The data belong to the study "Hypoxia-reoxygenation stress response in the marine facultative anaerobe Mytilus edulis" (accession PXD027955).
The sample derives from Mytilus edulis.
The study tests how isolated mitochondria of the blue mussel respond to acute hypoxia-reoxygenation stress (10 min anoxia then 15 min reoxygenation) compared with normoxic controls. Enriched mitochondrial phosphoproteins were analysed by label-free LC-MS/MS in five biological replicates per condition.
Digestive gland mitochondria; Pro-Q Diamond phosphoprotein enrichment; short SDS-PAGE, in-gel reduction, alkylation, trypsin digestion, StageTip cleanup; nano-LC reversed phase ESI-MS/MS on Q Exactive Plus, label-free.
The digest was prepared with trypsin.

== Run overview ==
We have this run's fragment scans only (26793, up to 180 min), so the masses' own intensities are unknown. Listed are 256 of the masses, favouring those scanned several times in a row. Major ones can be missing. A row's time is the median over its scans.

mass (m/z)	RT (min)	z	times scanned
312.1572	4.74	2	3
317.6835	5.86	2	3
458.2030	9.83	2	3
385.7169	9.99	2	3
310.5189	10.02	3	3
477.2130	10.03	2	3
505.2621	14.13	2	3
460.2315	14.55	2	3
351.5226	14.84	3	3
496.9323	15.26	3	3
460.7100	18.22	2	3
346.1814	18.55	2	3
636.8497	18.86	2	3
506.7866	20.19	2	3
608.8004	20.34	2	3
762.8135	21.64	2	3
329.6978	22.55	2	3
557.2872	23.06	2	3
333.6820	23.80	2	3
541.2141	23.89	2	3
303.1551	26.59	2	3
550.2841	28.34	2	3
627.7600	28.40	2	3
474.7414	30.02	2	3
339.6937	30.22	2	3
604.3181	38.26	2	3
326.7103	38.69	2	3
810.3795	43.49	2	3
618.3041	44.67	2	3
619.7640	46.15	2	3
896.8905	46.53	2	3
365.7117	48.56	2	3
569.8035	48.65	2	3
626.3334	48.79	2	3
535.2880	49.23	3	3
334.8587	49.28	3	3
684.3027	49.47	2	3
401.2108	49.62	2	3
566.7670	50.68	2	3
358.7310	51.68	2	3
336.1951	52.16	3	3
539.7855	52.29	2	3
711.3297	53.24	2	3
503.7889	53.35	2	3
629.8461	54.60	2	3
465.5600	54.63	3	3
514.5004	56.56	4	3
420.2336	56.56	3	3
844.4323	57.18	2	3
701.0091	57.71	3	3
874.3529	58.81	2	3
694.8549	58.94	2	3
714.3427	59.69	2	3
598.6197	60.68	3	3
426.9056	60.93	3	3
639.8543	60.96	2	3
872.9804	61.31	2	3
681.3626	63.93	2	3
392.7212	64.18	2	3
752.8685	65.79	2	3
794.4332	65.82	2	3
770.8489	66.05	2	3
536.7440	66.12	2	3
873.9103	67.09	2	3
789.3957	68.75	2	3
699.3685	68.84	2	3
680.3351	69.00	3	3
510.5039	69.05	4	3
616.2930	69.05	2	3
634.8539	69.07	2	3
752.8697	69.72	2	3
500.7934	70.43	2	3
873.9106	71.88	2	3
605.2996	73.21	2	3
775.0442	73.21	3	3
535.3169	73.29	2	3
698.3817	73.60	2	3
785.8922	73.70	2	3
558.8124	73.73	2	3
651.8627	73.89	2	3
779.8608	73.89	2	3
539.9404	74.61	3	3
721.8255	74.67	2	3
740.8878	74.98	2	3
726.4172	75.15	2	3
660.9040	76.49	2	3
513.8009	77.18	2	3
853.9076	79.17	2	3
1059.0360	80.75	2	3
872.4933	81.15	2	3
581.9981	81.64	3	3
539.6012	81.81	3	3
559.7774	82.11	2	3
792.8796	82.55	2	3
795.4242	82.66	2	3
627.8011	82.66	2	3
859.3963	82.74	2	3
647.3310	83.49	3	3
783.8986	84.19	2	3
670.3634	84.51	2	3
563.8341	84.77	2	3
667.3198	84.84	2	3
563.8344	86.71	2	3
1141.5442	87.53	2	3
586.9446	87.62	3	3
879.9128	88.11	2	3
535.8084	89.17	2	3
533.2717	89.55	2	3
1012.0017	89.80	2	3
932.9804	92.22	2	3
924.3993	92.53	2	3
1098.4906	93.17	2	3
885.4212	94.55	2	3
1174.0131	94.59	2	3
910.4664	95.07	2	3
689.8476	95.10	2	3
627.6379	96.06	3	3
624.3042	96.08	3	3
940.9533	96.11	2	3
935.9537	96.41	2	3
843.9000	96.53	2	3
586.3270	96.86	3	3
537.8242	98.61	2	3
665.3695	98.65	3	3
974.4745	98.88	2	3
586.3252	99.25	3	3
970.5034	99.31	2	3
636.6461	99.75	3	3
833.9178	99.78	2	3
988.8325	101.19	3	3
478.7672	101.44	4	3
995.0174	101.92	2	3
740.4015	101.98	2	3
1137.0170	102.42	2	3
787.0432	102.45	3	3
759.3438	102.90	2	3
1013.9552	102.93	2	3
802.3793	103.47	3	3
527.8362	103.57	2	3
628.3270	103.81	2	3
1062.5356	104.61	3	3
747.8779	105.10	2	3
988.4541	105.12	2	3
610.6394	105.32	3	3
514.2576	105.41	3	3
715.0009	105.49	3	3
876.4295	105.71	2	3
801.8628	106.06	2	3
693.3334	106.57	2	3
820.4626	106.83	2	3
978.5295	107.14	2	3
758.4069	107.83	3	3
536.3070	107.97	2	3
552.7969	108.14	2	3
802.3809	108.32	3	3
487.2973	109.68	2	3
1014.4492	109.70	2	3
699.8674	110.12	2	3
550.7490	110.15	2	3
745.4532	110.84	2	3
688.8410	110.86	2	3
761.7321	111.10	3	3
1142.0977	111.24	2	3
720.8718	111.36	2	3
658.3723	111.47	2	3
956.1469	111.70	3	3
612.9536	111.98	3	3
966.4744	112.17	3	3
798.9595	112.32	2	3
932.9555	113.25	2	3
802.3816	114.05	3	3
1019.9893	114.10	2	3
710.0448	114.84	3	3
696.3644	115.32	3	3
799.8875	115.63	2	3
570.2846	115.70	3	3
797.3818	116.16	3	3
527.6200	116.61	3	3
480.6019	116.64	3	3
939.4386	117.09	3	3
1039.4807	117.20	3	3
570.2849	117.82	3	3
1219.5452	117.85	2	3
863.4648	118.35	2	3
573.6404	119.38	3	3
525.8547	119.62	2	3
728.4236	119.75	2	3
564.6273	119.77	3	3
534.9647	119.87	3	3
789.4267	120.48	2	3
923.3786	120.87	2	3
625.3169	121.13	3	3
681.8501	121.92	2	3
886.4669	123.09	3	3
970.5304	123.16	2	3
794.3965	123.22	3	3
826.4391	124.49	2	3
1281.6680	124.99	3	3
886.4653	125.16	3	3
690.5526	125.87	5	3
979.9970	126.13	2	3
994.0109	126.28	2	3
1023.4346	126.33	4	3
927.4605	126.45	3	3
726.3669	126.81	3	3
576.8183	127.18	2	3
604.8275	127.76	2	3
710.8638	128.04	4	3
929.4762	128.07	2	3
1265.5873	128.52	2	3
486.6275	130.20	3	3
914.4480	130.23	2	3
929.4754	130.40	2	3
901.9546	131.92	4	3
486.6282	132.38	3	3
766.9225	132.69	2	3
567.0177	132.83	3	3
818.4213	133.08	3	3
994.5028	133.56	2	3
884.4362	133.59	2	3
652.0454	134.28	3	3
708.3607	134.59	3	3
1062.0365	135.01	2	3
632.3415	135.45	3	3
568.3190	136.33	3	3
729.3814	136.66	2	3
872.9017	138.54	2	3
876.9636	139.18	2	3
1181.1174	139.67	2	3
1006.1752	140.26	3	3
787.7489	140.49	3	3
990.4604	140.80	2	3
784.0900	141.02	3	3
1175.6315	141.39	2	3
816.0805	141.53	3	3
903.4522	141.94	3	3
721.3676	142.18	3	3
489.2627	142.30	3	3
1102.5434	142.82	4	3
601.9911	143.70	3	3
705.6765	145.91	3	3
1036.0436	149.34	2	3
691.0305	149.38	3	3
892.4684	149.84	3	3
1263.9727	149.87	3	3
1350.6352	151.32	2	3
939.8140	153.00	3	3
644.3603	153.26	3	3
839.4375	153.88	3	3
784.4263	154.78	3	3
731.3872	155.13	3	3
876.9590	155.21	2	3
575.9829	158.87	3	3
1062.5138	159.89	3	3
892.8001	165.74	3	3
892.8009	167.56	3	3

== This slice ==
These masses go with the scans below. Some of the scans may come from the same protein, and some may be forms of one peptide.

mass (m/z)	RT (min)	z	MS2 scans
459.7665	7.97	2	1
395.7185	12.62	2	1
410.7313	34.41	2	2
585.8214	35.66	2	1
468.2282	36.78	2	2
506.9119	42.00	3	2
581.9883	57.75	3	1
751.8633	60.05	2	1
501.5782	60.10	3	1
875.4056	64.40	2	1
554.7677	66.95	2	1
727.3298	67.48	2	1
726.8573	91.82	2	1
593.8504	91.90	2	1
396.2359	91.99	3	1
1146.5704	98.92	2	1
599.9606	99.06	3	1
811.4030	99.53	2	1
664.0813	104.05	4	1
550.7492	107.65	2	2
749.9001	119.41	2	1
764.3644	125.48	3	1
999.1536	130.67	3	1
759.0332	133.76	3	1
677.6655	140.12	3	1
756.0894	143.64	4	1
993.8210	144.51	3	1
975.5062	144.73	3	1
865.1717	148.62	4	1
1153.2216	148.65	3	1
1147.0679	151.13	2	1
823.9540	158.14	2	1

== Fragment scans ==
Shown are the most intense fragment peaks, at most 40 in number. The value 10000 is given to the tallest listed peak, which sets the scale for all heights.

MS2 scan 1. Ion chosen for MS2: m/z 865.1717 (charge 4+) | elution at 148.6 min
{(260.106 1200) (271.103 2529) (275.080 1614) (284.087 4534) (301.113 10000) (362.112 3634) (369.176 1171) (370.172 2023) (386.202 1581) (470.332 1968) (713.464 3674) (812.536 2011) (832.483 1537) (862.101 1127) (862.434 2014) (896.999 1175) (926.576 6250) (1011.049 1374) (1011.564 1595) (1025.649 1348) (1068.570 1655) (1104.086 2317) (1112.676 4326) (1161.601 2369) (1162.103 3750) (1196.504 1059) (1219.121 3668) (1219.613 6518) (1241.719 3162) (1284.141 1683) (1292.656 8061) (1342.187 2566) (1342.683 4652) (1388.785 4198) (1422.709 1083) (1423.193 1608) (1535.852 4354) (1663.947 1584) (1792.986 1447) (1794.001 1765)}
What each peak is: 301.113 b3; 1292.656 y22^2; 1219.613 y21^2+i; 926.576 y8; 1342.683 y23^2+i; 284.087 b3-NH3; 1535.852 y13; 1112.676 y10; 1388.785 y12; 1162.103 y20^2+i; 713.464 y6; 1219.121 y21^2; 362.112 int(SNC[Carbamidomethyl]); 1241.719 y11; 1342.187 y23^2; 1161.601 y20^2; 1104.086 y19^2; 862.434 y22^3+i; 812.536 y7; 470.332 y4; 1794.001 y15+i; 1284.141 y22-NH3^2; 1068.570 y18^2; 275.080 int(NC[Carbamidomethyl]); 1663.947 y14; 832.483 y14^2; 1792.986 y15; 1011.049 y17^2; 1025.649 y9; 260.106 int(C[Carbamidomethyl]V); 896.999 y15^2; 862.101 y22^3
Plausible peptides:
1. GQDISNC[Carbamidomethyl]VFDDADEVEKFFESVNVSRPLLK | 99%
From: CLIC2 (MEDL_67841, A0A8S3VMX2)

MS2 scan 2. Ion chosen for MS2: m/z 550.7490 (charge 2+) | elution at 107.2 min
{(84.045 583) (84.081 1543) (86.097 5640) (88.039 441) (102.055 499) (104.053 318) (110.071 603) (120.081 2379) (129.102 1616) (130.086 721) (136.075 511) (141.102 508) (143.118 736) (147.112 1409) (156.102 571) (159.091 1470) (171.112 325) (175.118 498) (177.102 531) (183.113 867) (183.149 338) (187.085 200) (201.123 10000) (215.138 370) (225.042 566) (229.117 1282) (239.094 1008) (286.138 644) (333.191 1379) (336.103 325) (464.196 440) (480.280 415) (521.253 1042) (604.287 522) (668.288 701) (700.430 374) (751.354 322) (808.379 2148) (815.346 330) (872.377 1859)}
What each peak is: 201.123 a2; 86.097 imm L/I; 120.081 imm F; 808.379 y7-CH4SO; 872.377 y7; 129.102 y1-H2O; 84.081 imm K-NH3; 159.091 imm W; 147.112 y1; 333.191 y2; 229.117 b2; 521.253 y4; 143.118 int(LG-CO); 130.086 y1-NH3; 668.288 y5; 286.138 b3; 604.287 y5-CH4SO; 88.039 a1; 336.103 int(M[Oxidation]GM); 171.112 int(LG); 751.354 y6-CH4SO; 104.053 imm M
Plausible peptides:
1. DLGFM[Oxidation]GMWK | 98%
From: SLC25A3 (MEDL_67420, A0A8S3VLU2)

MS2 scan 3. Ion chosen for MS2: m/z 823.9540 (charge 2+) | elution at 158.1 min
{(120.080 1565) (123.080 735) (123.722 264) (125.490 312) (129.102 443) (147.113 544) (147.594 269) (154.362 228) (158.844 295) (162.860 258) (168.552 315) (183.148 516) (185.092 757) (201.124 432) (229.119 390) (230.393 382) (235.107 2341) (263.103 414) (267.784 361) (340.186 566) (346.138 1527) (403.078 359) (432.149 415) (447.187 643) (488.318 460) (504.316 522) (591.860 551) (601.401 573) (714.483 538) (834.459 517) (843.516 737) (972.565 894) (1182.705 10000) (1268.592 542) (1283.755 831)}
What each peak is: 1182.705 y10; 235.107 a2; 120.080 imm F; 346.138 b3-H2O; 972.565 y8; 1283.755 y11; 843.516 y7; 447.187 b4-H2O; 601.401 y5; 340.186 int(PLE); 591.860 y10^2; 714.483 y6; 488.318 y4; 201.124 int(TV); 263.103 b2
Plausible peptides:
1. DFTTPLEELLTVLR | 99%
From: VPS8 (MEDL_35879, A0A8S3SWK7)

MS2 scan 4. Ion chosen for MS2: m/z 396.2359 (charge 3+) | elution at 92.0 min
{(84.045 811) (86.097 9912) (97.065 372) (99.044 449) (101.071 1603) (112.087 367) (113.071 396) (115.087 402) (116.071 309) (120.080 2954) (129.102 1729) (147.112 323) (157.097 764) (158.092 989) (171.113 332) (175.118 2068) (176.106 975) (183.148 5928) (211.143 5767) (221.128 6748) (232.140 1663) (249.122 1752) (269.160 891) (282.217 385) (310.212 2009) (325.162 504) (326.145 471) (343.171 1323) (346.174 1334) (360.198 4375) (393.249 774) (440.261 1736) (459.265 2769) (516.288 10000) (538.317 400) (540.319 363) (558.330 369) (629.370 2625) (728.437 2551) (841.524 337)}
What each peak is: 516.288 y5; 86.097 imm L/I; 221.128 a2; 183.148 int(PI-CO); 211.143 int(PI); 360.198 y3; 120.080 imm F; 459.265 b4; 629.370 y6; 728.437 b7; 175.118 y1; 310.212 int(PIV); 249.122 b2; 129.102 int(GV-CO); 232.140 y2; 101.071 imm Q; 346.174 b3; 343.171 y3-NH3; 158.092 y1-NH3; 84.045 imm Q-NH3; 157.097 int(GV); 558.330 b5; 112.087 imm R-NH3; 540.319 b5-H2O; 841.524 y8; 171.113 int(IG)
Plausible peptides:
1. TFPIVIGVQGR | 99%
From: CLIC2 (MEDL_67841, A0A8S3VMX2)

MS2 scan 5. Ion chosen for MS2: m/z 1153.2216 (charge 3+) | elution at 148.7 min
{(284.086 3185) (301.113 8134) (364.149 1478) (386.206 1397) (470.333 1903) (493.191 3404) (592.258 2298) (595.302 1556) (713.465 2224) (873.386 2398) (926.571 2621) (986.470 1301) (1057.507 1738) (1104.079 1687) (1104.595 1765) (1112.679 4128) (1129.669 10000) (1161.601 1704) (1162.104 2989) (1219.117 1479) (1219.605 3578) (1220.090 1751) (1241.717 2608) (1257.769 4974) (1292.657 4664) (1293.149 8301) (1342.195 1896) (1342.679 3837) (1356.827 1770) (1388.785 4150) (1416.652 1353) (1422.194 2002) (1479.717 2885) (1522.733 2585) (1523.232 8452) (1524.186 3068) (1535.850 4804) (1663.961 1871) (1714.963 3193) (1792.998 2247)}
Same neutral mass as scan 1, at another charge and at about the same time. Recurring here: scan 1's y13, y14, y15, y19^2, y20^2, y21^2, y22^2 and y23^2.
What each peak is: 1523.232 y26^2+i; 1293.149 y22^2+i; 301.113 b3; 1535.850 y13; 1292.657 y22^2; 1388.785 y12; 1112.679 y10; 284.086 b3-NH3; 1162.104 y20^2+i; 926.571 y8; 1241.717 y11; 1522.733 y26^2; 1792.998 y15; 713.465 y6; 1422.194 y24^2; 470.333 y4; 1342.195 y23^2; 1663.961 y14; 1161.601 y20^2; 1104.079 y19^2; 1219.117 y21^2; 364.149 int(FES)
Plausible peptides:
1. GQDISNC[Carbamidomethyl]VFDDADEVEKFFESVNVSRPLLK | 99%
From: CLIC2 (MEDL_67841, A0A8S3VMX2)

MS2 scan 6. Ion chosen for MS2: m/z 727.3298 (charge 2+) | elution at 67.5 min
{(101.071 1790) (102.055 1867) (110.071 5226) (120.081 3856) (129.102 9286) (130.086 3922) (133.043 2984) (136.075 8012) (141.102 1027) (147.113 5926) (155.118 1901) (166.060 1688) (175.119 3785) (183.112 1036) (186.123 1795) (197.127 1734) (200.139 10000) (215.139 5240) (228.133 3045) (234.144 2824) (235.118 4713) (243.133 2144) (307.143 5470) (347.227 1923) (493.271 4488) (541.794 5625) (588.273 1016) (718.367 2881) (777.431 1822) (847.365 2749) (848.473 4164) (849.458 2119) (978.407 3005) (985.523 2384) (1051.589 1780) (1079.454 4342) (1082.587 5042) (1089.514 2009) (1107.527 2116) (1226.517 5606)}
What each peak is: none
Plausible peptides: no reliable match

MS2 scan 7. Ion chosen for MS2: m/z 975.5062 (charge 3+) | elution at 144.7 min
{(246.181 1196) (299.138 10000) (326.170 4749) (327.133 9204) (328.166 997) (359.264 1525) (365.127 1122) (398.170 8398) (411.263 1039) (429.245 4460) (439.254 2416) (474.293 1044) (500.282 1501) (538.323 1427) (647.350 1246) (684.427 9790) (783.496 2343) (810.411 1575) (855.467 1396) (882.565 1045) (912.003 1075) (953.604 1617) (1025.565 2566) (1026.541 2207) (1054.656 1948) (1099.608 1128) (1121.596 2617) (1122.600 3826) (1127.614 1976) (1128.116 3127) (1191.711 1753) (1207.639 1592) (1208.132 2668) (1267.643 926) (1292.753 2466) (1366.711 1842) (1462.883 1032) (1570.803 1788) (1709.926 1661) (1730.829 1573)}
What each peak is: 299.138 a2; 684.427 y6; 327.133 b2; 398.170 b3; 326.170 int(PLD); 1128.116 y22^2+i; 1208.132 y23^2+i; 1025.565 y20^2; 1292.753 y12; 439.254 int(PLDL); 783.496 y7; 1127.614 y22^2; 1054.656 y10; 1191.711 y11; 1709.926 y16; 953.604 y9; 1207.639 y23^2; 359.264 y3; 538.323 int(PLDLV); 855.467 y16^2; 246.181 y2; 365.127 int(C[Carbamidomethyl]GF); 912.003 y17^2; 882.565 y8; 474.293 y4
Plausible peptides:
1. YYALC[Carbamidomethyl]GFGGLLSC[Carbamidomethyl]GITHTAVVPLDLVK | 99%
From: SLC25A3 (MEDL_67420, A0A8S3VLU2)

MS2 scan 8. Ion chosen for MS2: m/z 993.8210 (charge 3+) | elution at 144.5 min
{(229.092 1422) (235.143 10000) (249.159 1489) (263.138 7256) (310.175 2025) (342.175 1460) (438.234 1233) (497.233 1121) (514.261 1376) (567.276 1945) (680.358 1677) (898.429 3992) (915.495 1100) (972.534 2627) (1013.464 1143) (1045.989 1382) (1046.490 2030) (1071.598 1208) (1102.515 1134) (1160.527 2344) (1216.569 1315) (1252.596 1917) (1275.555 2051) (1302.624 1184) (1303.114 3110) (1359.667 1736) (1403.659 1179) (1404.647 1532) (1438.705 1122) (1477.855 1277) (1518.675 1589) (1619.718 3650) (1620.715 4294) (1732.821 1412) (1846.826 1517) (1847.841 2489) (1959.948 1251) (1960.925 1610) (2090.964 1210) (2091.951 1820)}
What each peak is: 235.143 a2; 263.138 b2; 1620.715 y13+i; 898.429 y7; 1619.718 y13; 1847.841 y15+i; 1160.527 y9; 1275.555 y10; 1046.490 y17^2+i; 310.175 y2; 567.276 y4; 2091.951 y17+i; 680.358 y5; 1518.675 y12; 1846.826 y15; 342.175 int(NNL); 229.092 int(NN); 1732.821 y14; 1045.989 y17^2; 1216.569 y20^2; 1959.948 y16; 438.234 y3; 2090.964 y17; 1302.624 y22^2; 1403.659 y11; 1013.464 y8; 1102.515 y18^2
Plausible peptides:
1. VYLTANNLMLNITDKDFDSMLEQYK | 99%
From: PHB2 (MEDL_23661, A0A8S3RSP0)

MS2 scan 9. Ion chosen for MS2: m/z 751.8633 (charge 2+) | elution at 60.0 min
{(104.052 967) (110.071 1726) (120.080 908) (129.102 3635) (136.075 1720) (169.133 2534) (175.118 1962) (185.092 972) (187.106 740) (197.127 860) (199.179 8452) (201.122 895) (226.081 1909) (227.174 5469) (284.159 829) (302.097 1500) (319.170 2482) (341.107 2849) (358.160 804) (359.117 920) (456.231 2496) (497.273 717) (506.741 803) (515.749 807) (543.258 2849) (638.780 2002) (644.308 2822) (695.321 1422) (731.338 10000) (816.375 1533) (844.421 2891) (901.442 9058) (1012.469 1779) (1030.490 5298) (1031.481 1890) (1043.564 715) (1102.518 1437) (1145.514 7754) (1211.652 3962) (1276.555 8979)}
What each peak is: 731.338 y7; 901.442 y9; 1276.555 y12; 199.179 a2; 1145.514 y11; 227.174 b2; 1030.490 y10; 844.421 y8; 543.258 y5; 644.308 y6; 456.231 y4; 319.170 y3; 638.780 y12^2; 175.118 y1; 1012.469 y10-H2O; 110.071 imm H; 302.097 int(DEG); 695.321 y13^2; 104.052 imm M; 201.122 int(LS); 515.749 y10^2; 506.741 y10-H2O^2
Plausible peptides:
1. LLMDEGLSTSHGSR | 99%
From: COL6A (MEDL_57093, A0A8S3UHC9)

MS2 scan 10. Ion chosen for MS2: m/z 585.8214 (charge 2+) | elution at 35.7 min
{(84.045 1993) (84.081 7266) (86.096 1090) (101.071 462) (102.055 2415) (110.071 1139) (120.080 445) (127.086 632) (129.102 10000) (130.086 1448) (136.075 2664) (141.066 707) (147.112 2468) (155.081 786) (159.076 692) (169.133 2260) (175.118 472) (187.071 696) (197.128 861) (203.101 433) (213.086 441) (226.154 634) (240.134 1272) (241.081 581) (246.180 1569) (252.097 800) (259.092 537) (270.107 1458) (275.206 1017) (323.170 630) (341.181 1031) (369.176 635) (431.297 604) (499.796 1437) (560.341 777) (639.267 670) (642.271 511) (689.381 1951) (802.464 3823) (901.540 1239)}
What each peak is: 129.102 y1-H2O; 84.081 imm K-NH3; 802.464 y7; 147.112 y1; 102.055 imm E; 84.045 imm E-H2O; 689.381 y6; 270.107 b3; 130.086 y1-NH3; 499.796 y9^2; 901.540 y8; 86.096 imm L/I; 341.181 a4; 275.206 y2; 252.097 b3-H2O; 560.341 y5; 369.176 b4; 431.297 y4
Plausible peptides:
1. DGPVLEEGVKK | 99%
From: Succinate dehydrogenase [ubiquinone] flavoprotein subunit, mitochondrial (MEDL_41764, A0A8S3TEG9)

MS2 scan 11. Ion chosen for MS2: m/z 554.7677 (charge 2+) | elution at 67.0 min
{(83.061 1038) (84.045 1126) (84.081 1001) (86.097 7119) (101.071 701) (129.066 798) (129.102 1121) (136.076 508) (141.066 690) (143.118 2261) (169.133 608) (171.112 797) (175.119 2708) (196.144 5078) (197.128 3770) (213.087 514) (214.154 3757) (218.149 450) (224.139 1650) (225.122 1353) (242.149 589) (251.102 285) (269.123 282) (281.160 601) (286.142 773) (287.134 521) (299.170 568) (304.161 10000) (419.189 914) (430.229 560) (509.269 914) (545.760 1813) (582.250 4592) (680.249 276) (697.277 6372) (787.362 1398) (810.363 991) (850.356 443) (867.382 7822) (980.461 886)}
What each peak is: 304.161 y2; 867.382 y7; 86.097 imm L/I; 697.277 y5; 582.250 y4; 214.154 a2; 175.119 y1; 143.118 int(LG-CO); 545.760 p-H2O^2; 224.139 b2-H2O; 787.362 b7-H2O; 225.122 b2-NH3; 84.045 imm E-H2O; 810.363 y6; 509.269 b5-H2O; 419.189 y3; 980.461 y8; 171.112 int(LG); 101.071 a1; 281.160 b3-H2O; 242.149 b2; 299.170 b3; 287.134 y2-NH3; 136.076 imm Y; 850.356 y7-NH3; 680.249 y5-NH3
Plausible peptides:
1. QLGLDYDER | 99%
From: PHB2 (MEDL_23661, A0A8S3RSP0)

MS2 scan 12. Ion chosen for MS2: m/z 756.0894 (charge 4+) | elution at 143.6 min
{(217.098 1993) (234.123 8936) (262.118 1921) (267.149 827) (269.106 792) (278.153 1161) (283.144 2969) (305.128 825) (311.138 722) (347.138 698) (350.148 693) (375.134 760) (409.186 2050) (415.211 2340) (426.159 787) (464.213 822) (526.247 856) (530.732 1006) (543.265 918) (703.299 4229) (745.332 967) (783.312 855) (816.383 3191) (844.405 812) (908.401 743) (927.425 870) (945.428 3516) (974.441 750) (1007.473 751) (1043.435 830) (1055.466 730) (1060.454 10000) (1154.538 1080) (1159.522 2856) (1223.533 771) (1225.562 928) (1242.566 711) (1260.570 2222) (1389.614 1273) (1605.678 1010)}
What each peak is: 1060.454 y8; 234.123 a2; 703.299 y5; 945.428 y7; 816.383 y6; 283.144 int(FY-CO); 1159.522 y9; 415.211 y3; 1260.570 y10; 409.186 b3; 262.118 b2; 1389.614 y11; 278.153 y2; 1605.678 y13; 530.732 y8^2; 543.265 y4; 927.425 y7-H2O; 526.247 y4-NH3; 1043.435 y8-NH3; 464.213 y7-H2O^2; 269.106 int(HM); 974.441 y16^2; 311.138 int(FY); 1242.566 y10-H2O
Plausible peptides:
1. NFFYDGDTLKDVSEETVDELC[Carbamidomethyl]QHMK with an M+1 precursor | 99%
From: Uncharacterized protein (MEDL_22790, A0A8S3RHA1)

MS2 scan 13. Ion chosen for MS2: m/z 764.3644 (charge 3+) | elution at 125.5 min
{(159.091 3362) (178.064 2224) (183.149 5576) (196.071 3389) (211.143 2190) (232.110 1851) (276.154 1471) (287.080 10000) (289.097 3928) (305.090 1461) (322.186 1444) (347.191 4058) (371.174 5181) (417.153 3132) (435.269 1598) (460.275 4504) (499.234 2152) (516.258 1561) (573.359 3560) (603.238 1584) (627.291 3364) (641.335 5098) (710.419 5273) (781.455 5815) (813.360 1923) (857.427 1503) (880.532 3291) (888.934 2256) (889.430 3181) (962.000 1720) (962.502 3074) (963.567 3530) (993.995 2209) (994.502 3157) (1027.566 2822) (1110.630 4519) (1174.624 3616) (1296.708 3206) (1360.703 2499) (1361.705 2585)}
What each peak is: 287.080 b3-H2O; 781.455 y7; 183.149 int(PI-CO); 710.419 y6; 371.174 int(C[Carbamidomethyl]PI); 1110.630 y10-CH4SO; 460.275 y4; 347.191 y3; 289.097 int(C[Carbamidomethyl]Q); 1174.624 y10; 573.359 y5; 627.291 int(PIC[Carbamidomethyl]QQ); 159.091 imm W; 1296.708 y11-CH4SO; 889.430 y14^2+i; 994.502 y16^2+i; 417.153 int(C[Carbamidomethyl]QQ); 962.502 y16-CH4SO^2+i; 1027.566 y9; 1361.705 y11+i; 1360.703 y11; 888.934 y14^2; 993.995 y16^2; 211.143 int(PI); 499.234 int(PIC[Carbamidomethyl]Q); 962.000 y16-CH4SO^2; 435.269 int(AHLL); 276.154 y2; 305.090 b3; 322.186 int(AHL)
Plausible peptides:
1. GSC[Carbamidomethyl]PIC[Carbamidomethyl]QQWFM[Oxidation]VAHLLAEK | 99%
From: CLIC2 (MEDL_67841, A0A8S3VMX2)

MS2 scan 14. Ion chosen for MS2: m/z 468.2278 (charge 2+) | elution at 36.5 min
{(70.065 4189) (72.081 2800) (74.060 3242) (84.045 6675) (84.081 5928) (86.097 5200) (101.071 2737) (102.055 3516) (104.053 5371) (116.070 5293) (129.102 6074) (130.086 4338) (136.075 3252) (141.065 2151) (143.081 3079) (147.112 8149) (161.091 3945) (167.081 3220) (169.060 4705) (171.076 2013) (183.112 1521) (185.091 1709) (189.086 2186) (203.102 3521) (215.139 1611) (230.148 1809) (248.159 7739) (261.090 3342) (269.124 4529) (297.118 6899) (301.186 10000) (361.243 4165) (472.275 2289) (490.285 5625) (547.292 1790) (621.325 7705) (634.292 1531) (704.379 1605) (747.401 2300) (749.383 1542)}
What each peak is: 147.112 y1; 248.159 y2; 621.325 y5; 297.118 b4-H2O; 84.045 imm E-H2O; 129.102 y1-H2O; 84.081 imm K-NH3; 490.285 y4; 104.053 imm M; 86.097 imm L/I; 169.060 b2-H2O; 130.086 y1-NH3; 361.243 y3; 102.055 a1; 261.090 int(ME); 74.060 imm T; 472.275 y4-H2O; 230.148 y2-H2O; 215.139 int(LT); 749.383 y7
Plausible peptides:
1. EGGAMELTK | 99%
From: SLC25A3 (MEDL_67420, A0A8S3VLU2)

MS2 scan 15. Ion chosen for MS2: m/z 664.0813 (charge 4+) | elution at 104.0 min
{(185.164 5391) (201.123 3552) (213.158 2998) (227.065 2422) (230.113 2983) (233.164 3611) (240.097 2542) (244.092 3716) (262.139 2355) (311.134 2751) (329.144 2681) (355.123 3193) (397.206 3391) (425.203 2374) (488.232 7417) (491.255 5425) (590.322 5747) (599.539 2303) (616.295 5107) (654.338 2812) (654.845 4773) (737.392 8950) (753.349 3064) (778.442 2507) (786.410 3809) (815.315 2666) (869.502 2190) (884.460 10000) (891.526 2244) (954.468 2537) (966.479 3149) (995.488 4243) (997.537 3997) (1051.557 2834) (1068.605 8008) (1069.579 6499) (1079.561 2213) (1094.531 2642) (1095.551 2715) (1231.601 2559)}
What each peak is: 488.232 y4; 185.164 a2; 616.295 y6; 786.410 y14^2; 753.349 y7; 213.158 b2; 1094.531 y10; 1231.601 y11; 262.139 y2
Plausible peptides:
1. LVQDQYGNYVIQHVLEHGAPEDK with an M+1 precursor | 80%
2. LVQDQYGN[Deamidated]YVIQHVLEHGAPEDK | 5%
3. something else | 15%
From: PUM (MEDL_30885, A0A8S3S5Q0)

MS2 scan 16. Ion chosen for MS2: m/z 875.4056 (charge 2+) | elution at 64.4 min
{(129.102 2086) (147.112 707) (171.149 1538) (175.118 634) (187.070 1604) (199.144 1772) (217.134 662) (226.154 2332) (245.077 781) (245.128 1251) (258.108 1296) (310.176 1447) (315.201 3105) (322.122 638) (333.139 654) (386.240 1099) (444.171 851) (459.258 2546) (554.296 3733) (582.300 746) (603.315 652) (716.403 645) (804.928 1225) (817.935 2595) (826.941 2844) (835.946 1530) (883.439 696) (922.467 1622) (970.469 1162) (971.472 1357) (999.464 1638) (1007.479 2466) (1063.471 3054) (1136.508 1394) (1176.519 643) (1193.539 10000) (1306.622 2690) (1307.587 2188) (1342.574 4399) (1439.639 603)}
What each peak is: 1063.471 y10; 459.258 y4; 129.102 y1-H2O; 199.144 b2; 171.149 a2; 147.112 y1; 1176.519 b11
Plausible peptides:
1. VVLMDEPSTGM[Oxidation]DPQSK | 60%
2. VVLM[Oxidation]DEPSTGMDPQSK | 30%
From: ABCA5 (MEDL_57467, A0A8S3UP62)

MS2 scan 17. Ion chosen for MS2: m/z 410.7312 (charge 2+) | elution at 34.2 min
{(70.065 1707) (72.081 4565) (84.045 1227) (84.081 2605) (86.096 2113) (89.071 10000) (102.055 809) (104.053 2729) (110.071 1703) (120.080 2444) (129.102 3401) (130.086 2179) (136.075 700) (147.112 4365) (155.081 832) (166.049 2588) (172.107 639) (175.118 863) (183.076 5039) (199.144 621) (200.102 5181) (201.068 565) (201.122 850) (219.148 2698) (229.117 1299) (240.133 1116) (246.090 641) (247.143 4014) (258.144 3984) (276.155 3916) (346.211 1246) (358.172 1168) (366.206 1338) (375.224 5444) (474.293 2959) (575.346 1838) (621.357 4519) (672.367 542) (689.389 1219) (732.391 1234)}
What each peak is: 375.224 y3; 200.102 b2; 183.076 b2-NH3; 72.081 imm V; 621.357 y5; 147.112 y1; 247.143 int(FV); 258.144 y2-H2O; 276.155 y2; 129.102 y1-H2O; 474.293 y4; 219.148 int(FV-CO); 84.081 imm K-NH3; 120.080 imm F; 130.086 y1-NH3; 366.206 y6-H2O^2; 229.117 int(VE); 346.211 int(FVV); 732.391 y6-NH3; 84.045 imm E-H2O; 201.122 int(VE-CO); 102.055 imm E; 172.107 a2; 199.144 int(VV)
Plausible peptides:
1. AQFVVEK | 99%
From: PHB2 (MEDL_23661, A0A8S3RSP0)

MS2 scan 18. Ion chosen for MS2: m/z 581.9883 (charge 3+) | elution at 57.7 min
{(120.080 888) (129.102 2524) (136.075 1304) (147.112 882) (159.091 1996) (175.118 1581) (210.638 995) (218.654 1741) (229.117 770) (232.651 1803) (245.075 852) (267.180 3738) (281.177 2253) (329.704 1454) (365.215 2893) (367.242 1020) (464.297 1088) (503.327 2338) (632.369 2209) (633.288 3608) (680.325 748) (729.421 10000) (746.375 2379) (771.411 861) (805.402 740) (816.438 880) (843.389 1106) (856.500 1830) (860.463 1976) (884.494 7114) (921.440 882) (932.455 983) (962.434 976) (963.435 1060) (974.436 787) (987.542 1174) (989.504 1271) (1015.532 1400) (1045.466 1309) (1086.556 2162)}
What each peak is: 729.421 y6; 884.494 b8; 365.215 y6^2; 503.327 y4; 281.177 b5^2; 632.369 y5; 1086.556 y9; 860.463 y7; 856.500 a8; 232.651 b4^2; 175.118 y1; 329.704 b6^2; 1015.532 b9; 989.504 y8; 987.542 a9; 464.297 b4; 367.242 b3
Plausible peptides:
1. LPRPPPPEMPESLKR | 99%
From: SLC25A3 (MEDL_67420, A0A8S3VLU2)

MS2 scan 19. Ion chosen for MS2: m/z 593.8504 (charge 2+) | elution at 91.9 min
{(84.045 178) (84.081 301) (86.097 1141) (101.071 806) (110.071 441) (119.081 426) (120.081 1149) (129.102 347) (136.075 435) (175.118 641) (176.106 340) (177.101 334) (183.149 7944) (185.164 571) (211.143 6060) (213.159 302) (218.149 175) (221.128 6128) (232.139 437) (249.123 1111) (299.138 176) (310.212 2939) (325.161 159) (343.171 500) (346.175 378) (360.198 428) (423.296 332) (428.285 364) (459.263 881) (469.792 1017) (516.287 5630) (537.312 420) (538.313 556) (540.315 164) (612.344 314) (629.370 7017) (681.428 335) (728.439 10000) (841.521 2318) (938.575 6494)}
The same neutral mass as scan 4, at another charge and at about the same time. Recurring here: scan 4's b4, b7, y1, y2, y3, y5, y6 and y8.
What each peak is: 728.439 b7; 183.149 int(PI-CO); 629.370 y6; 938.575 y9; 221.128 a2; 211.143 int(PI); 516.287 y5; 310.212 int(PIV); 841.521 y8; 120.081 imm F; 86.097 imm L/I; 249.123 b2; 469.792 y9^2; 459.263 b4; 101.071 imm Q; 175.118 y1; 185.164 int(IV-CO); 343.171 y3-NH3; 232.139 y2; 360.198 y3; 346.175 b3; 423.296 int(PIVI); 612.344 y6-NH3; 213.159 int(IV); 84.045 imm Q-NH3; 540.315 b5-H2O
Plausible peptides:
1. TFPIVIGVQGR | 99%
From: CLIC2 (MEDL_67841, A0A8S3VMX2)

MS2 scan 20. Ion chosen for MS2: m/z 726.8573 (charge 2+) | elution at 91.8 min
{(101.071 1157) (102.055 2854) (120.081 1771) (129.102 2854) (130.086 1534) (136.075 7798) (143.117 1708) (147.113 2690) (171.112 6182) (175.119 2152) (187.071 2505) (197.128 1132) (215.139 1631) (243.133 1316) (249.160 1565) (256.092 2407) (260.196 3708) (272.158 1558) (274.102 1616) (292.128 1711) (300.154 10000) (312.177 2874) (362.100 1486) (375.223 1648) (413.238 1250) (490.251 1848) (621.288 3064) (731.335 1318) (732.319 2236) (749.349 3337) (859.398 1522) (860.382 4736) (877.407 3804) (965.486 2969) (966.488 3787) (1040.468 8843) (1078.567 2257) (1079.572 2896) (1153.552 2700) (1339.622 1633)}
What each peak is: 300.154 b3; 1040.468 y8; 136.075 imm Y; 171.112 b2; 860.382 y7-NH3; 877.407 y7; 260.196 y2; 749.349 y6; 621.288 y5; 102.055 imm E; 129.102 y1-H2O; 1153.552 y9; 147.113 y1; 187.071 int(GE); 732.319 y6-NH3; 490.251 y4; 292.128 int(YQ); 143.117 a2; 375.223 y3; 1339.622 y11; 215.139 int(EL-CO); 272.158 a3; 130.086 y1-NH3; 859.398 y7-H2O; 362.100 int(MDD); 731.335 y6-H2O; 243.133 int(EL); 413.238 b4; 101.071 imm Q
Plausible peptides:
1. LGELYQQMDDLK | 99%
From: Succinate dehydrogenase [ubiquinone] flavoprotein subunit, mitochondrial (MEDL_41764, A0A8S3TEG9)

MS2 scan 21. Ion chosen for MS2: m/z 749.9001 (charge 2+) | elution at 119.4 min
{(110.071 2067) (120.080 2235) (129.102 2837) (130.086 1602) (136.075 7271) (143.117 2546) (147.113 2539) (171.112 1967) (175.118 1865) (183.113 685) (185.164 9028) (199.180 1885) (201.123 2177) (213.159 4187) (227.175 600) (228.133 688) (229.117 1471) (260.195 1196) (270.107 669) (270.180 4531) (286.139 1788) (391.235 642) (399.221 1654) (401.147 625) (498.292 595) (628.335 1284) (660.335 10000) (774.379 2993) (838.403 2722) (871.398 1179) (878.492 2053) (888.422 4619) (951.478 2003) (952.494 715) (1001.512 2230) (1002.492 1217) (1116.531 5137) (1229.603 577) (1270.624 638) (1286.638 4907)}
What each peak is: 660.335 y6; 185.164 a2; 1116.531 y10; 1286.638 y12; 888.422 y8; 270.180 b3; 213.159 b2; 774.379 y7; 129.102 y1-H2O; 143.117 int(LG-CO); 147.113 y1; 1001.512 y9; 201.123 int(LD-CO); 171.112 int(LG); 286.139 int(GLD); 399.221 int(LGLD); 130.086 y1-NH3; 229.117 int(LD); 260.195 y2; 871.398 y8-NH3; 228.133 int(IN); 270.107 int(PGD); 391.235 y3; 401.147 int(PGDM); 498.292 b5
Plausible peptides:
1. VLGLDINNPGDMLK | 99%
From: ABCA5 (MEDL_57467, A0A8S3UP62)

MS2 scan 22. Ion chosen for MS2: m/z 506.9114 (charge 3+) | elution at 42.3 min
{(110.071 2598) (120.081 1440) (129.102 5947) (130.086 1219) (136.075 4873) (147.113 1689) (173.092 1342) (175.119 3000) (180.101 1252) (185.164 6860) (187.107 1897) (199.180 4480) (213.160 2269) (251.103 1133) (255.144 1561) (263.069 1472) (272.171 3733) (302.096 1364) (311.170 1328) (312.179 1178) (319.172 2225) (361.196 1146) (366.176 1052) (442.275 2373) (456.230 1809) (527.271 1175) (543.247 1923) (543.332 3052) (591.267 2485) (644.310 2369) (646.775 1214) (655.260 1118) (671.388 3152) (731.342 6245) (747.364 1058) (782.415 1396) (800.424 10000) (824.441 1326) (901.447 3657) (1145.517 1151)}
Against scan 9, this peptide measures about 16.00 Da heavier. Shared peaks include that scan's y1, y3, y4, y6, y7, y9 and y11. Shifted by that mass, divided by the ion's charge: scan 9's y12^2 to 646.775.
What each peak is: 731.342 y7; 199.180 a2; 901.447 y9; 175.119 y1; 110.071 imm H; 644.310 y6; 319.172 y3; 456.230 y4; 302.096 int(DEG); 646.775 y12^2; 1145.517 y11; 366.176 y7^2
Plausible peptides:
1. LLM[Oxidation]DEGLSTSHGSR | 99%
From: COL6A (MEDL_57093, A0A8S3UHC9)

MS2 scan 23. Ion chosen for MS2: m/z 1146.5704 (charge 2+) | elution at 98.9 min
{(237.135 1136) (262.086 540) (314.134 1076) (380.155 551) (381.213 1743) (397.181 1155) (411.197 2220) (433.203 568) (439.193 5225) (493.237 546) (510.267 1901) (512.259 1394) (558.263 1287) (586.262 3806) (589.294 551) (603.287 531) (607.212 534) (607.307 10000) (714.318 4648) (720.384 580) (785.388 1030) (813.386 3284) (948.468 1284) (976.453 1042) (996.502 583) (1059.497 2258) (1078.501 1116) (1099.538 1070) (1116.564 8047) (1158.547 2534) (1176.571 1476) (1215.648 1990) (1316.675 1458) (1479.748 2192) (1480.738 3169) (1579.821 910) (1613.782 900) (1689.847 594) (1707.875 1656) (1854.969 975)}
What each peak is: 607.307 y5; 1116.564 y10; 439.193 b4; 714.318 b6; 586.262 b5; 813.386 b7; 1158.547 b10-H2O; 1059.497 b9-H2O; 411.197 a4; 1479.748 y13; 1215.648 y11; 510.267 int(PANNL); 381.213 y3; 1176.571 b10; 1316.675 y12; 512.259 int(VHFQ); 558.263 a5; 948.468 y8; 397.181 int(PANN); 237.135 int(VH); 314.134 int(PES); 1099.538 y10-NH3; 976.453 b8; 785.388 a7; 1689.847 y15-NH3; 720.384 y6; 589.294 y5-H2O
Plausible peptides:
1. SDVHFQVYTVPANNLPESFK | 99%
From: CLIC2 (MEDL_67841, A0A8S3VMX2)

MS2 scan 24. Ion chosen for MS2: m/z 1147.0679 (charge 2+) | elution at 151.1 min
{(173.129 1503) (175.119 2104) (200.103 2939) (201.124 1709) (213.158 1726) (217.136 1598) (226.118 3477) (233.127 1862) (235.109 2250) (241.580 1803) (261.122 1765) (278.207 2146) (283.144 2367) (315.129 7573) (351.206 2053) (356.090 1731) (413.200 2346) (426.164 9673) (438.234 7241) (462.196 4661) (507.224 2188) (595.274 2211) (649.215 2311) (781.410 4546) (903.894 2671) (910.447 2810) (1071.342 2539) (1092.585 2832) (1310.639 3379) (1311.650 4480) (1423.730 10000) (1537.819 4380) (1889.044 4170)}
What each peak is: 1423.730 y13; 426.164 int(DFY); 315.129 b3; 438.234 y4; 462.196 b4; 781.410 y7; 1311.650 y12+i; 1310.639 y12; 200.103 b2; 351.206 y3
Plausible peptides:
1. AQDFYMILDDVSITELSFGK with an M+1 precursor | 90%
From: PHB2 (MEDL_23661, A0A8S3RSP0)

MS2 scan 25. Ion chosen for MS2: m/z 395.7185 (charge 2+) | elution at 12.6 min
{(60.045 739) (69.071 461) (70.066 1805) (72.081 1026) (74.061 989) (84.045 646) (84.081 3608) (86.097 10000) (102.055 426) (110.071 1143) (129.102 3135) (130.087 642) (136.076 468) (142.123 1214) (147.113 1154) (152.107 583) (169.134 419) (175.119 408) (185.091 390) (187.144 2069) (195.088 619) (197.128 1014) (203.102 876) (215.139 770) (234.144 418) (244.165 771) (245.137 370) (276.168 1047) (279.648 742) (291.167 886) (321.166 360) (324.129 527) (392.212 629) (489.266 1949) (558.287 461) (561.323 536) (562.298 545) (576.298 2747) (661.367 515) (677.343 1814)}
What each peak is: 86.097 imm L/I; 84.081 imm K-NH3; 129.102 y1-H2O; 576.298 y6; 187.144 a2; 489.266 y5; 677.343 y7; 70.066 imm P; 147.113 y1; 197.128 b2-H2O; 74.061 imm T; 291.167 y3; 215.139 b2; 279.648 y6-H2O^2; 60.045 imm S; 130.087 y1-NH3; 392.212 y4; 558.287 y6-H2O; 234.144 y2; 185.091 int(SP); 245.137 y5^2
Plausible peptides:
1. LTSPTGSK | 99%
From: PHB2 (MEDL_23661, A0A8S3RSP0)

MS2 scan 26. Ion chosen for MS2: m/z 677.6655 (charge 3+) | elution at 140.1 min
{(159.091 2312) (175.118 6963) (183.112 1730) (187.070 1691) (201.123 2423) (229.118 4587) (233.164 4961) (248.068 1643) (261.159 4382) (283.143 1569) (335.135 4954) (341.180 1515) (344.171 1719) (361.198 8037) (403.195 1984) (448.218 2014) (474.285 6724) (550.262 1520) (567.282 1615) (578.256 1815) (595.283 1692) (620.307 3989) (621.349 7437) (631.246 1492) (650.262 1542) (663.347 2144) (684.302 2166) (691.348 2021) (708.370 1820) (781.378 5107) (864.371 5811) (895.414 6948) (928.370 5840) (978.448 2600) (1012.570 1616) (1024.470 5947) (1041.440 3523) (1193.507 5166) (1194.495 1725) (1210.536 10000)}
What each peak is: 1210.536 y9; 361.198 y2; 621.349 y4; 175.118 y1; 895.414 y6; 474.285 y3; 1024.470 y7; 1193.507 y9-NH3; 781.378 y5; 233.164 a2; 335.135 int(YGN); 261.159 b2; 159.091 imm W; 691.348 b6-NH3; 448.218 y6^2; 708.370 b6; 578.256 b5-NH3; 344.171 y2-NH3; 595.283 b5; 187.070 int(GE)
Plausible peptides:
1. IFYGNLLGEENC[Carbamidomethyl]FLWR | 99%
From: SLC25A3 (MEDL_67420, A0A8S3VLU2)

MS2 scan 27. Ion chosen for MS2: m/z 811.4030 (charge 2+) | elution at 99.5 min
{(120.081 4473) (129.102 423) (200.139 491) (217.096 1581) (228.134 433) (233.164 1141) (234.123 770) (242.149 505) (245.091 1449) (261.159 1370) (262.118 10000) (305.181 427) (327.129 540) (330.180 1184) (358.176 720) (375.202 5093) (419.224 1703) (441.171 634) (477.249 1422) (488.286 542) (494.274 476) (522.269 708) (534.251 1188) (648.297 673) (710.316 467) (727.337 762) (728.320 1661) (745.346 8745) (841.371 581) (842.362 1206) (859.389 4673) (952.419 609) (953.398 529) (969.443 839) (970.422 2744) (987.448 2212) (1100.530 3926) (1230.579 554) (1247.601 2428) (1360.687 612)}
What each peak is: 262.118 b2; 745.346 y7; 375.202 b3; 859.389 y8; 120.081 imm F; 1100.530 y10; 970.422 y9-NH3; 1247.601 y11; 987.448 y9; 419.224 y4; 728.320 y7-NH3; 245.091 b2-NH3; 261.159 int(LF); 842.362 y8-NH3; 534.251 y5; 233.164 int(LF-CO); 969.443 y9-H2O; 234.123 a2; 727.337 y7-H2O; 358.176 b3-NH3; 522.269 b4; 648.297 y6; 441.171 int(NPND); 1360.687 y12; 841.371 y8-H2O; 1230.579 y11-NH3; 488.286 int(NLFL); 327.129 int(PND); 242.149 int(LQ); 200.139 int(NL-CO); 494.274 a4; 228.134 int(NL); 305.181 y3; 129.102 y1-H2O
Plausible peptides:
1. FNLFLQNPNDNGTK | 99%
From: CLIC2 (MEDL_67841, A0A8S3VMX2)

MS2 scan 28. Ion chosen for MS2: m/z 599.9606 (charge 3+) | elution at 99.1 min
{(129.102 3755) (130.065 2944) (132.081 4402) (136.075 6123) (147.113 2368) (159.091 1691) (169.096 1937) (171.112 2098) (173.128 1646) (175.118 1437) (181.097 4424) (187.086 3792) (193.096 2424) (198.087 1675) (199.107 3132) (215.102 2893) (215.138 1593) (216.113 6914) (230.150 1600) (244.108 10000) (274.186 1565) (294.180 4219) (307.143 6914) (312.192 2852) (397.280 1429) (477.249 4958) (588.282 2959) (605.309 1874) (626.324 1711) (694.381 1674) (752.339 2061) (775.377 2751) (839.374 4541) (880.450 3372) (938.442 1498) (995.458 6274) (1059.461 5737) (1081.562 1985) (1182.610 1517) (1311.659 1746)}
What each peak is: 244.108 b2; 216.113 a2; 307.143 y2; 995.458 y9-CH4SO; 136.075 imm Y; 1059.461 y9; 477.249 y4; 839.374 y7; 181.097 int(PT-H2O); 294.180 int(PTL-H2O); 129.102 y1-H2O; 199.107 int(PT); 588.282 y5-NH3; 312.192 int(PTL); 775.377 y7-CH4SO; 147.113 y1; 171.112 int(IG); 752.339 y6; 169.096 int(AP); 605.309 y5; 626.324 b6; 159.091 imm W; 215.138 int(TL); 938.442 y8-CH4SO
Plausible peptides:
1. GWAPTLIGYSM[Oxidation]QGIC[Carbamidomethyl]K | 99%
From: SLC25A3 (MEDL_67420, A0A8S3VLU2)

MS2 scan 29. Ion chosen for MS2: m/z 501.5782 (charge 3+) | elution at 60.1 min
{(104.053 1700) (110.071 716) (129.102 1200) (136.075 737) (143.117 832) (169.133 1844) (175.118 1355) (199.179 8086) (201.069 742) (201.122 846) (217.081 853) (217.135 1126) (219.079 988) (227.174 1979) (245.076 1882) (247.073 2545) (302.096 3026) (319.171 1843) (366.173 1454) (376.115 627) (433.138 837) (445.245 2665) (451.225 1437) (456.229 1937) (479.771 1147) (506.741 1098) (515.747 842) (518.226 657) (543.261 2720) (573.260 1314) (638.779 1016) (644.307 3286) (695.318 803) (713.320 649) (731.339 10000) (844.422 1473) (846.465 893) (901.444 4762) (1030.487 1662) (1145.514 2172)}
The same neutral mass as scan 9, in a different charge state and at about the same time. The peaks in common include scan 9's y7, y8, y9, y10, y10^2, y11, y12^2 and y13^2.
What each peak is: 731.339 y7; 199.179 a2; 901.444 y9; 644.307 y6; 302.096 int(DEG); 543.261 y5; 247.073 int(MD); 1145.514 y11; 227.174 b2; 456.229 y4; 245.076 int(DE); 319.171 y3; 104.053 imm M; 1030.487 y10; 844.422 y8; 366.173 y7^2; 451.225 y9^2; 175.118 y1; 573.260 y11^2; 506.741 y10-H2O^2; 638.779 y12^2; 219.079 int(MD-CO); 217.081 int(DE-CO); 201.122 int(LS); 515.747 y10^2; 433.138 int(MDEG); 695.318 y13^2; 110.071 imm H; 376.115 int(MDE)
Plausible peptides:
1. LLMDEGLSTSHGSR | 99%
From: COL6A (MEDL_57093, A0A8S3UHC9)

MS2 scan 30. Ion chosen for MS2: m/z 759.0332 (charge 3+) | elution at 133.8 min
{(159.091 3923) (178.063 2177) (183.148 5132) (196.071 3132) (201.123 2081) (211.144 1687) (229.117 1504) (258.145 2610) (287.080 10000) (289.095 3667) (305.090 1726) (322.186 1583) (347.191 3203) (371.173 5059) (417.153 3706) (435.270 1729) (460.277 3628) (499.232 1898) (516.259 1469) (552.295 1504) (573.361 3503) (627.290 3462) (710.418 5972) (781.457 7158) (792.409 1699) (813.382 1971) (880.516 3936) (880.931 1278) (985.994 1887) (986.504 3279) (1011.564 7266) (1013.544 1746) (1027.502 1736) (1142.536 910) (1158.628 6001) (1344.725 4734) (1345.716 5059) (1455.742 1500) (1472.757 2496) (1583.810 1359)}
Against scan 13, the neutral mass is about 15.99 Da lighter. Recurring here: scan 13's b3, y3, y4, y5, y6 and y7. Shifted by that mass, divided by the ion's charge: scan 13's y9 to 1011.564, y10 to 1158.628, y11 to 1344.725, y14^2 to 880.931, y16^2 to 985.994.
What each peak is: 287.080 b3-H2O; 1011.564 y9; 781.457 y7; 1158.628 y10; 710.418 y6; 183.148 int(PI-CO); 371.173 int(C[Carbamidomethyl]PI); 1344.725 y11; 880.516 y8; 159.091 imm W; 417.153 int(C[Carbamidomethyl]QQ); 289.095 int(C[Carbamidomethyl]Q); 460.277 y4; 573.361 y5; 627.290 int(PIC[Carbamidomethyl]QQ); 986.504 y16^2+i; 347.191 y3; 258.145 y2-H2O; 1472.757 y12; 499.232 int(PIC[Carbamidomethyl]Q); 985.994 y16^2; 435.270 int(AHLL); 305.090 b3; 792.409 y13-NH3^2; 211.144 int(PI); 322.186 int(AHL); 1455.742 y12-NH3; 1583.810 y13-NH3; 880.931 y14^2
Plausible peptides:
1. GSC[Carbamidomethyl]PIC[Carbamidomethyl]QQWFMVAHLLAEK | 99%
From: CLIC2 (MEDL_67841, A0A8S3VMX2)

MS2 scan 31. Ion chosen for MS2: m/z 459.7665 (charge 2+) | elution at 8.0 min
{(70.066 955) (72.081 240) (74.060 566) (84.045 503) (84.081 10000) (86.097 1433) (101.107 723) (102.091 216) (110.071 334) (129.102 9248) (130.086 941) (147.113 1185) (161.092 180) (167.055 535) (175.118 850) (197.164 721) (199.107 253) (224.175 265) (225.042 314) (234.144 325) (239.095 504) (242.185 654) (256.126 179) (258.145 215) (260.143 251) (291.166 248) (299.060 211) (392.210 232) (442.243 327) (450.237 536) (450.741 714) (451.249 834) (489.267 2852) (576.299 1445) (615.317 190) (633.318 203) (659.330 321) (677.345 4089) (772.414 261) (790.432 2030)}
Against scan 25, this peptide measures about 128.10 Da heavier. Recurring here: scan 25's y1, y2, y3, y4, y5, y6 and y7.
What each peak is: 84.081 imm K-NH3; 129.102 y1-H2O; 677.345 y7; 489.267 y5; 790.432 y8; 576.299 y6; 86.097 imm L/I; 147.113 y1; 70.066 imm P; 130.086 y1-NH3; 451.249 p-NH3^2; 101.107 a1; 242.185 b2; 74.060 imm T; 234.144 y2; 659.330 y7-H2O; 224.175 b2-H2O; 772.414 b8; 199.107 int(PT); 291.166 y3; 392.210 y4
Plausible peptides:
1. KLTSPTGSK | 99%
From: PHB2 (MEDL_23661, A0A8S3RSP0)

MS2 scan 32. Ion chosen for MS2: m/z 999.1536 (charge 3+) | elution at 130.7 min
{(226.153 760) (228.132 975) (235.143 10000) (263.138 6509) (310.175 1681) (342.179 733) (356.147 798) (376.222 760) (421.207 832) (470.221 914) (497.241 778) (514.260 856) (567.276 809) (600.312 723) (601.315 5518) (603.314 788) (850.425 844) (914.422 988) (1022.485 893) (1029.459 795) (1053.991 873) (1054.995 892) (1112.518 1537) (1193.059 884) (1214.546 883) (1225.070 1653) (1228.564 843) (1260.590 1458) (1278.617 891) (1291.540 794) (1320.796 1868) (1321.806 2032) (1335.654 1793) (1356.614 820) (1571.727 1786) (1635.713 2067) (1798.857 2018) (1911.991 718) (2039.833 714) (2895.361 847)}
Compared with scan 8, this peptide measures about 16.00 Da heavier. Shared peaks include that scan's b2, y2 and y4. Shifted by that mass, divided by the ion's charge: that scan's y7 to 914.422, y8 to 1029.459, y10 to 1291.540, y13 to 1635.713, y17^2 to 1053.991.
What each peak is: 235.143 a2; 263.138 b2; 1635.713 y13; 1571.727 y13-CH4SO; 310.175 y2; 1112.518 y9-CH4SO; 914.422 y7; 228.132 int(NL); 1053.991 y17^2; 850.425 y7-CH4SO; 421.207 y3-NH3; 567.276 y4; 1029.459 y8; 1291.540 y10; 376.222 b3; 342.179 int(NNL)
Plausible peptides:
1. VYLTANNLMLNITDKDFDSM[Oxidation]LEQYK | 90%
From: PHB2 (MEDL_23661, A0A8S3RSP0)

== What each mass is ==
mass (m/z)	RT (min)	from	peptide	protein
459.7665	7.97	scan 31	KLTSPTGSK	PHB2 (A0A8S3RSP0)
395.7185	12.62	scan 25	LTSPTGSK	PHB2 (A0A8S3RSP0)
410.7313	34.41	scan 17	AQFVVEK	PHB2 (A0A8S3RSP0)
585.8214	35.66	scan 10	DGPVLEEGVKK	Succinate dehydrogenase [ubiquinone] flavoprotein subunit, mitochondrial (A0A8S3TEG9)
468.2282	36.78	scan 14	EGGAMELTK	SLC25A3 (A0A8S3VLU2)
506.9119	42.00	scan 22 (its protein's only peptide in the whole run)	LLM[Oxidation]DEGLSTSHGSR	COL6A (A0A8S3UHC9) (rests on one peptide)
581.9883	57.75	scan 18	LPRPPPPEMPESLKR	SLC25A3 (A0A8S3VLU2)
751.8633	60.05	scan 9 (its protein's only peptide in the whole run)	LLMDEGLSTSHGSR	COL6A (A0A8S3UHC9) (rests on one peptide)
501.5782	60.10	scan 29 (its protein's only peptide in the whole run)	LLMDEGLSTSHGSR	COL6A (A0A8S3UHC9) (rests on one peptide)
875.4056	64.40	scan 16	VVLMDEPSTGM[Oxidation]DPQSK (site uncertain)	ABCA5 (A0A8S3UP62)
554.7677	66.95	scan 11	QLGLDYDER	PHB2 (A0A8S3RSP0)
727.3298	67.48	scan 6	unknown	-
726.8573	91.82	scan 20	LGELYQQMDDLK	Succinate dehydrogenase [ubiquinone] flavoprotein subunit, mitochondrial (A0A8S3TEG9)
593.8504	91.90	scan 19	TFPIVIGVQGR	CLIC2 (A0A8S3VMX2)
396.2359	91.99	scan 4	TFPIVIGVQGR	CLIC2 (A0A8S3VMX2)
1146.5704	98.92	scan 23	SDVHFQVYTVPANNLPESFK	CLIC2 (A0A8S3VMX2)
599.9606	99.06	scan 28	GWAPTLIGYSM[Oxidation]QGIC[Carbamidomethyl]K	SLC25A3 (A0A8S3VLU2)
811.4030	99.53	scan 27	FNLFLQNPNDNGTK	CLIC2 (A0A8S3VMX2)
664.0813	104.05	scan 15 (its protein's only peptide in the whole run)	LVQDQYGNYVIQHVLEHGAPEDK with an M+1 precursor (uncertain)	PUM (A0A8S3S5Q0) (rests on one peptide)
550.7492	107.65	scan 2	DLGFM[Oxidation]GMWK	SLC25A3 (A0A8S3VLU2)
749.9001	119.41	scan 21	VLGLDINNPGDMLK	ABCA5 (A0A8S3UP62)
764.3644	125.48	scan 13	GSC[Carbamidomethyl]PIC[Carbamidomethyl]QQWFM[Oxidation]VAHLLAEK	CLIC2 (A0A8S3VMX2)
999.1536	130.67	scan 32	VYLTANNLMLNITDKDFDSM[Oxidation]LEQYK	PHB2 (A0A8S3RSP0)
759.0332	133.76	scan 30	GSC[Carbamidomethyl]PIC[Carbamidomethyl]QQWFMVAHLLAEK	CLIC2 (A0A8S3VMX2)
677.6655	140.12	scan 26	IFYGNLLGEENC[Carbamidomethyl]FLWR	SLC25A3 (A0A8S3VLU2)
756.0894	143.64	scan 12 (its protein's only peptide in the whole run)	NFFYDGDTLKDVSEETVDELC[Carbamidomethyl]QHMK with an M+1 precursor	Uncharacterized protein (A0A8S3RHA1) (rests on one peptide)
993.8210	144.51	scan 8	VYLTANNLMLNITDKDFDSMLEQYK	PHB2 (A0A8S3RSP0)
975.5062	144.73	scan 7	YYALC[Carbamidomethyl]GFGGLLSC[Carbamidomethyl]GITHTAVVPLDLVK	SLC25A3 (A0A8S3VLU2)
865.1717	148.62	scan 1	GQDISNC[Carbamidomethyl]VFDDADEVEKFFESVNVSRPLLK	CLIC2 (A0A8S3VMX2)
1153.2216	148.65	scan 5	GQDISNC[Carbamidomethyl]VFDDADEVEKFFESVNVSRPLLK	CLIC2 (A0A8S3VMX2)
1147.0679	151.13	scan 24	AQDFYMILDDVSITELSFGK with an M+1 precursor	PHB2 (A0A8S3RSP0)
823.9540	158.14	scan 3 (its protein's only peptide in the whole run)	DFTTPLEELLTVLR	VPS8 (A0A8S3SWK7) (rests on one peptide)

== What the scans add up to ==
- Scans 1, 4, 5, 13, 19, 23, 27 and 30: 5 peptides of CLIC2 (MEDL_67841, A0A8S3VMX2). These scans cover residues 33-71, 78-88, 92-121 and 141-154 of its 278 residues.
- Scans 2, 7, 14, 18, 26 and 28: 6 peptides of SLC25A3 (MEDL_67420, A0A8S3VLU2). These scans cover residues 108-134, 157-181, 190-205, 349-357 and 386-400 of its 404 residues.
- Scans 8, 11, 17, 24, 25, 31 and 32: 6 peptides of PHB2 (MEDL_23661, A0A8S3RSP0). These scans cover residues 86-94, 120-128, 169-188, 207-213 and 340-364 of its 367 residues.
- Scans 10 and 20: 2 peptides of Succinate dehydrogenase [ubiquinone] flavoprotein subunit, mitochondrial (MEDL_41764, A0A8S3TEG9). These scans cover residues 531-553 of its 681 residues.
- Scans 16 and 21: 2 peptides of ABCA5 (MEDL_57467, A0A8S3UP62). These scans cover residues 542-555 and 1447-1462 of its 1639 residues.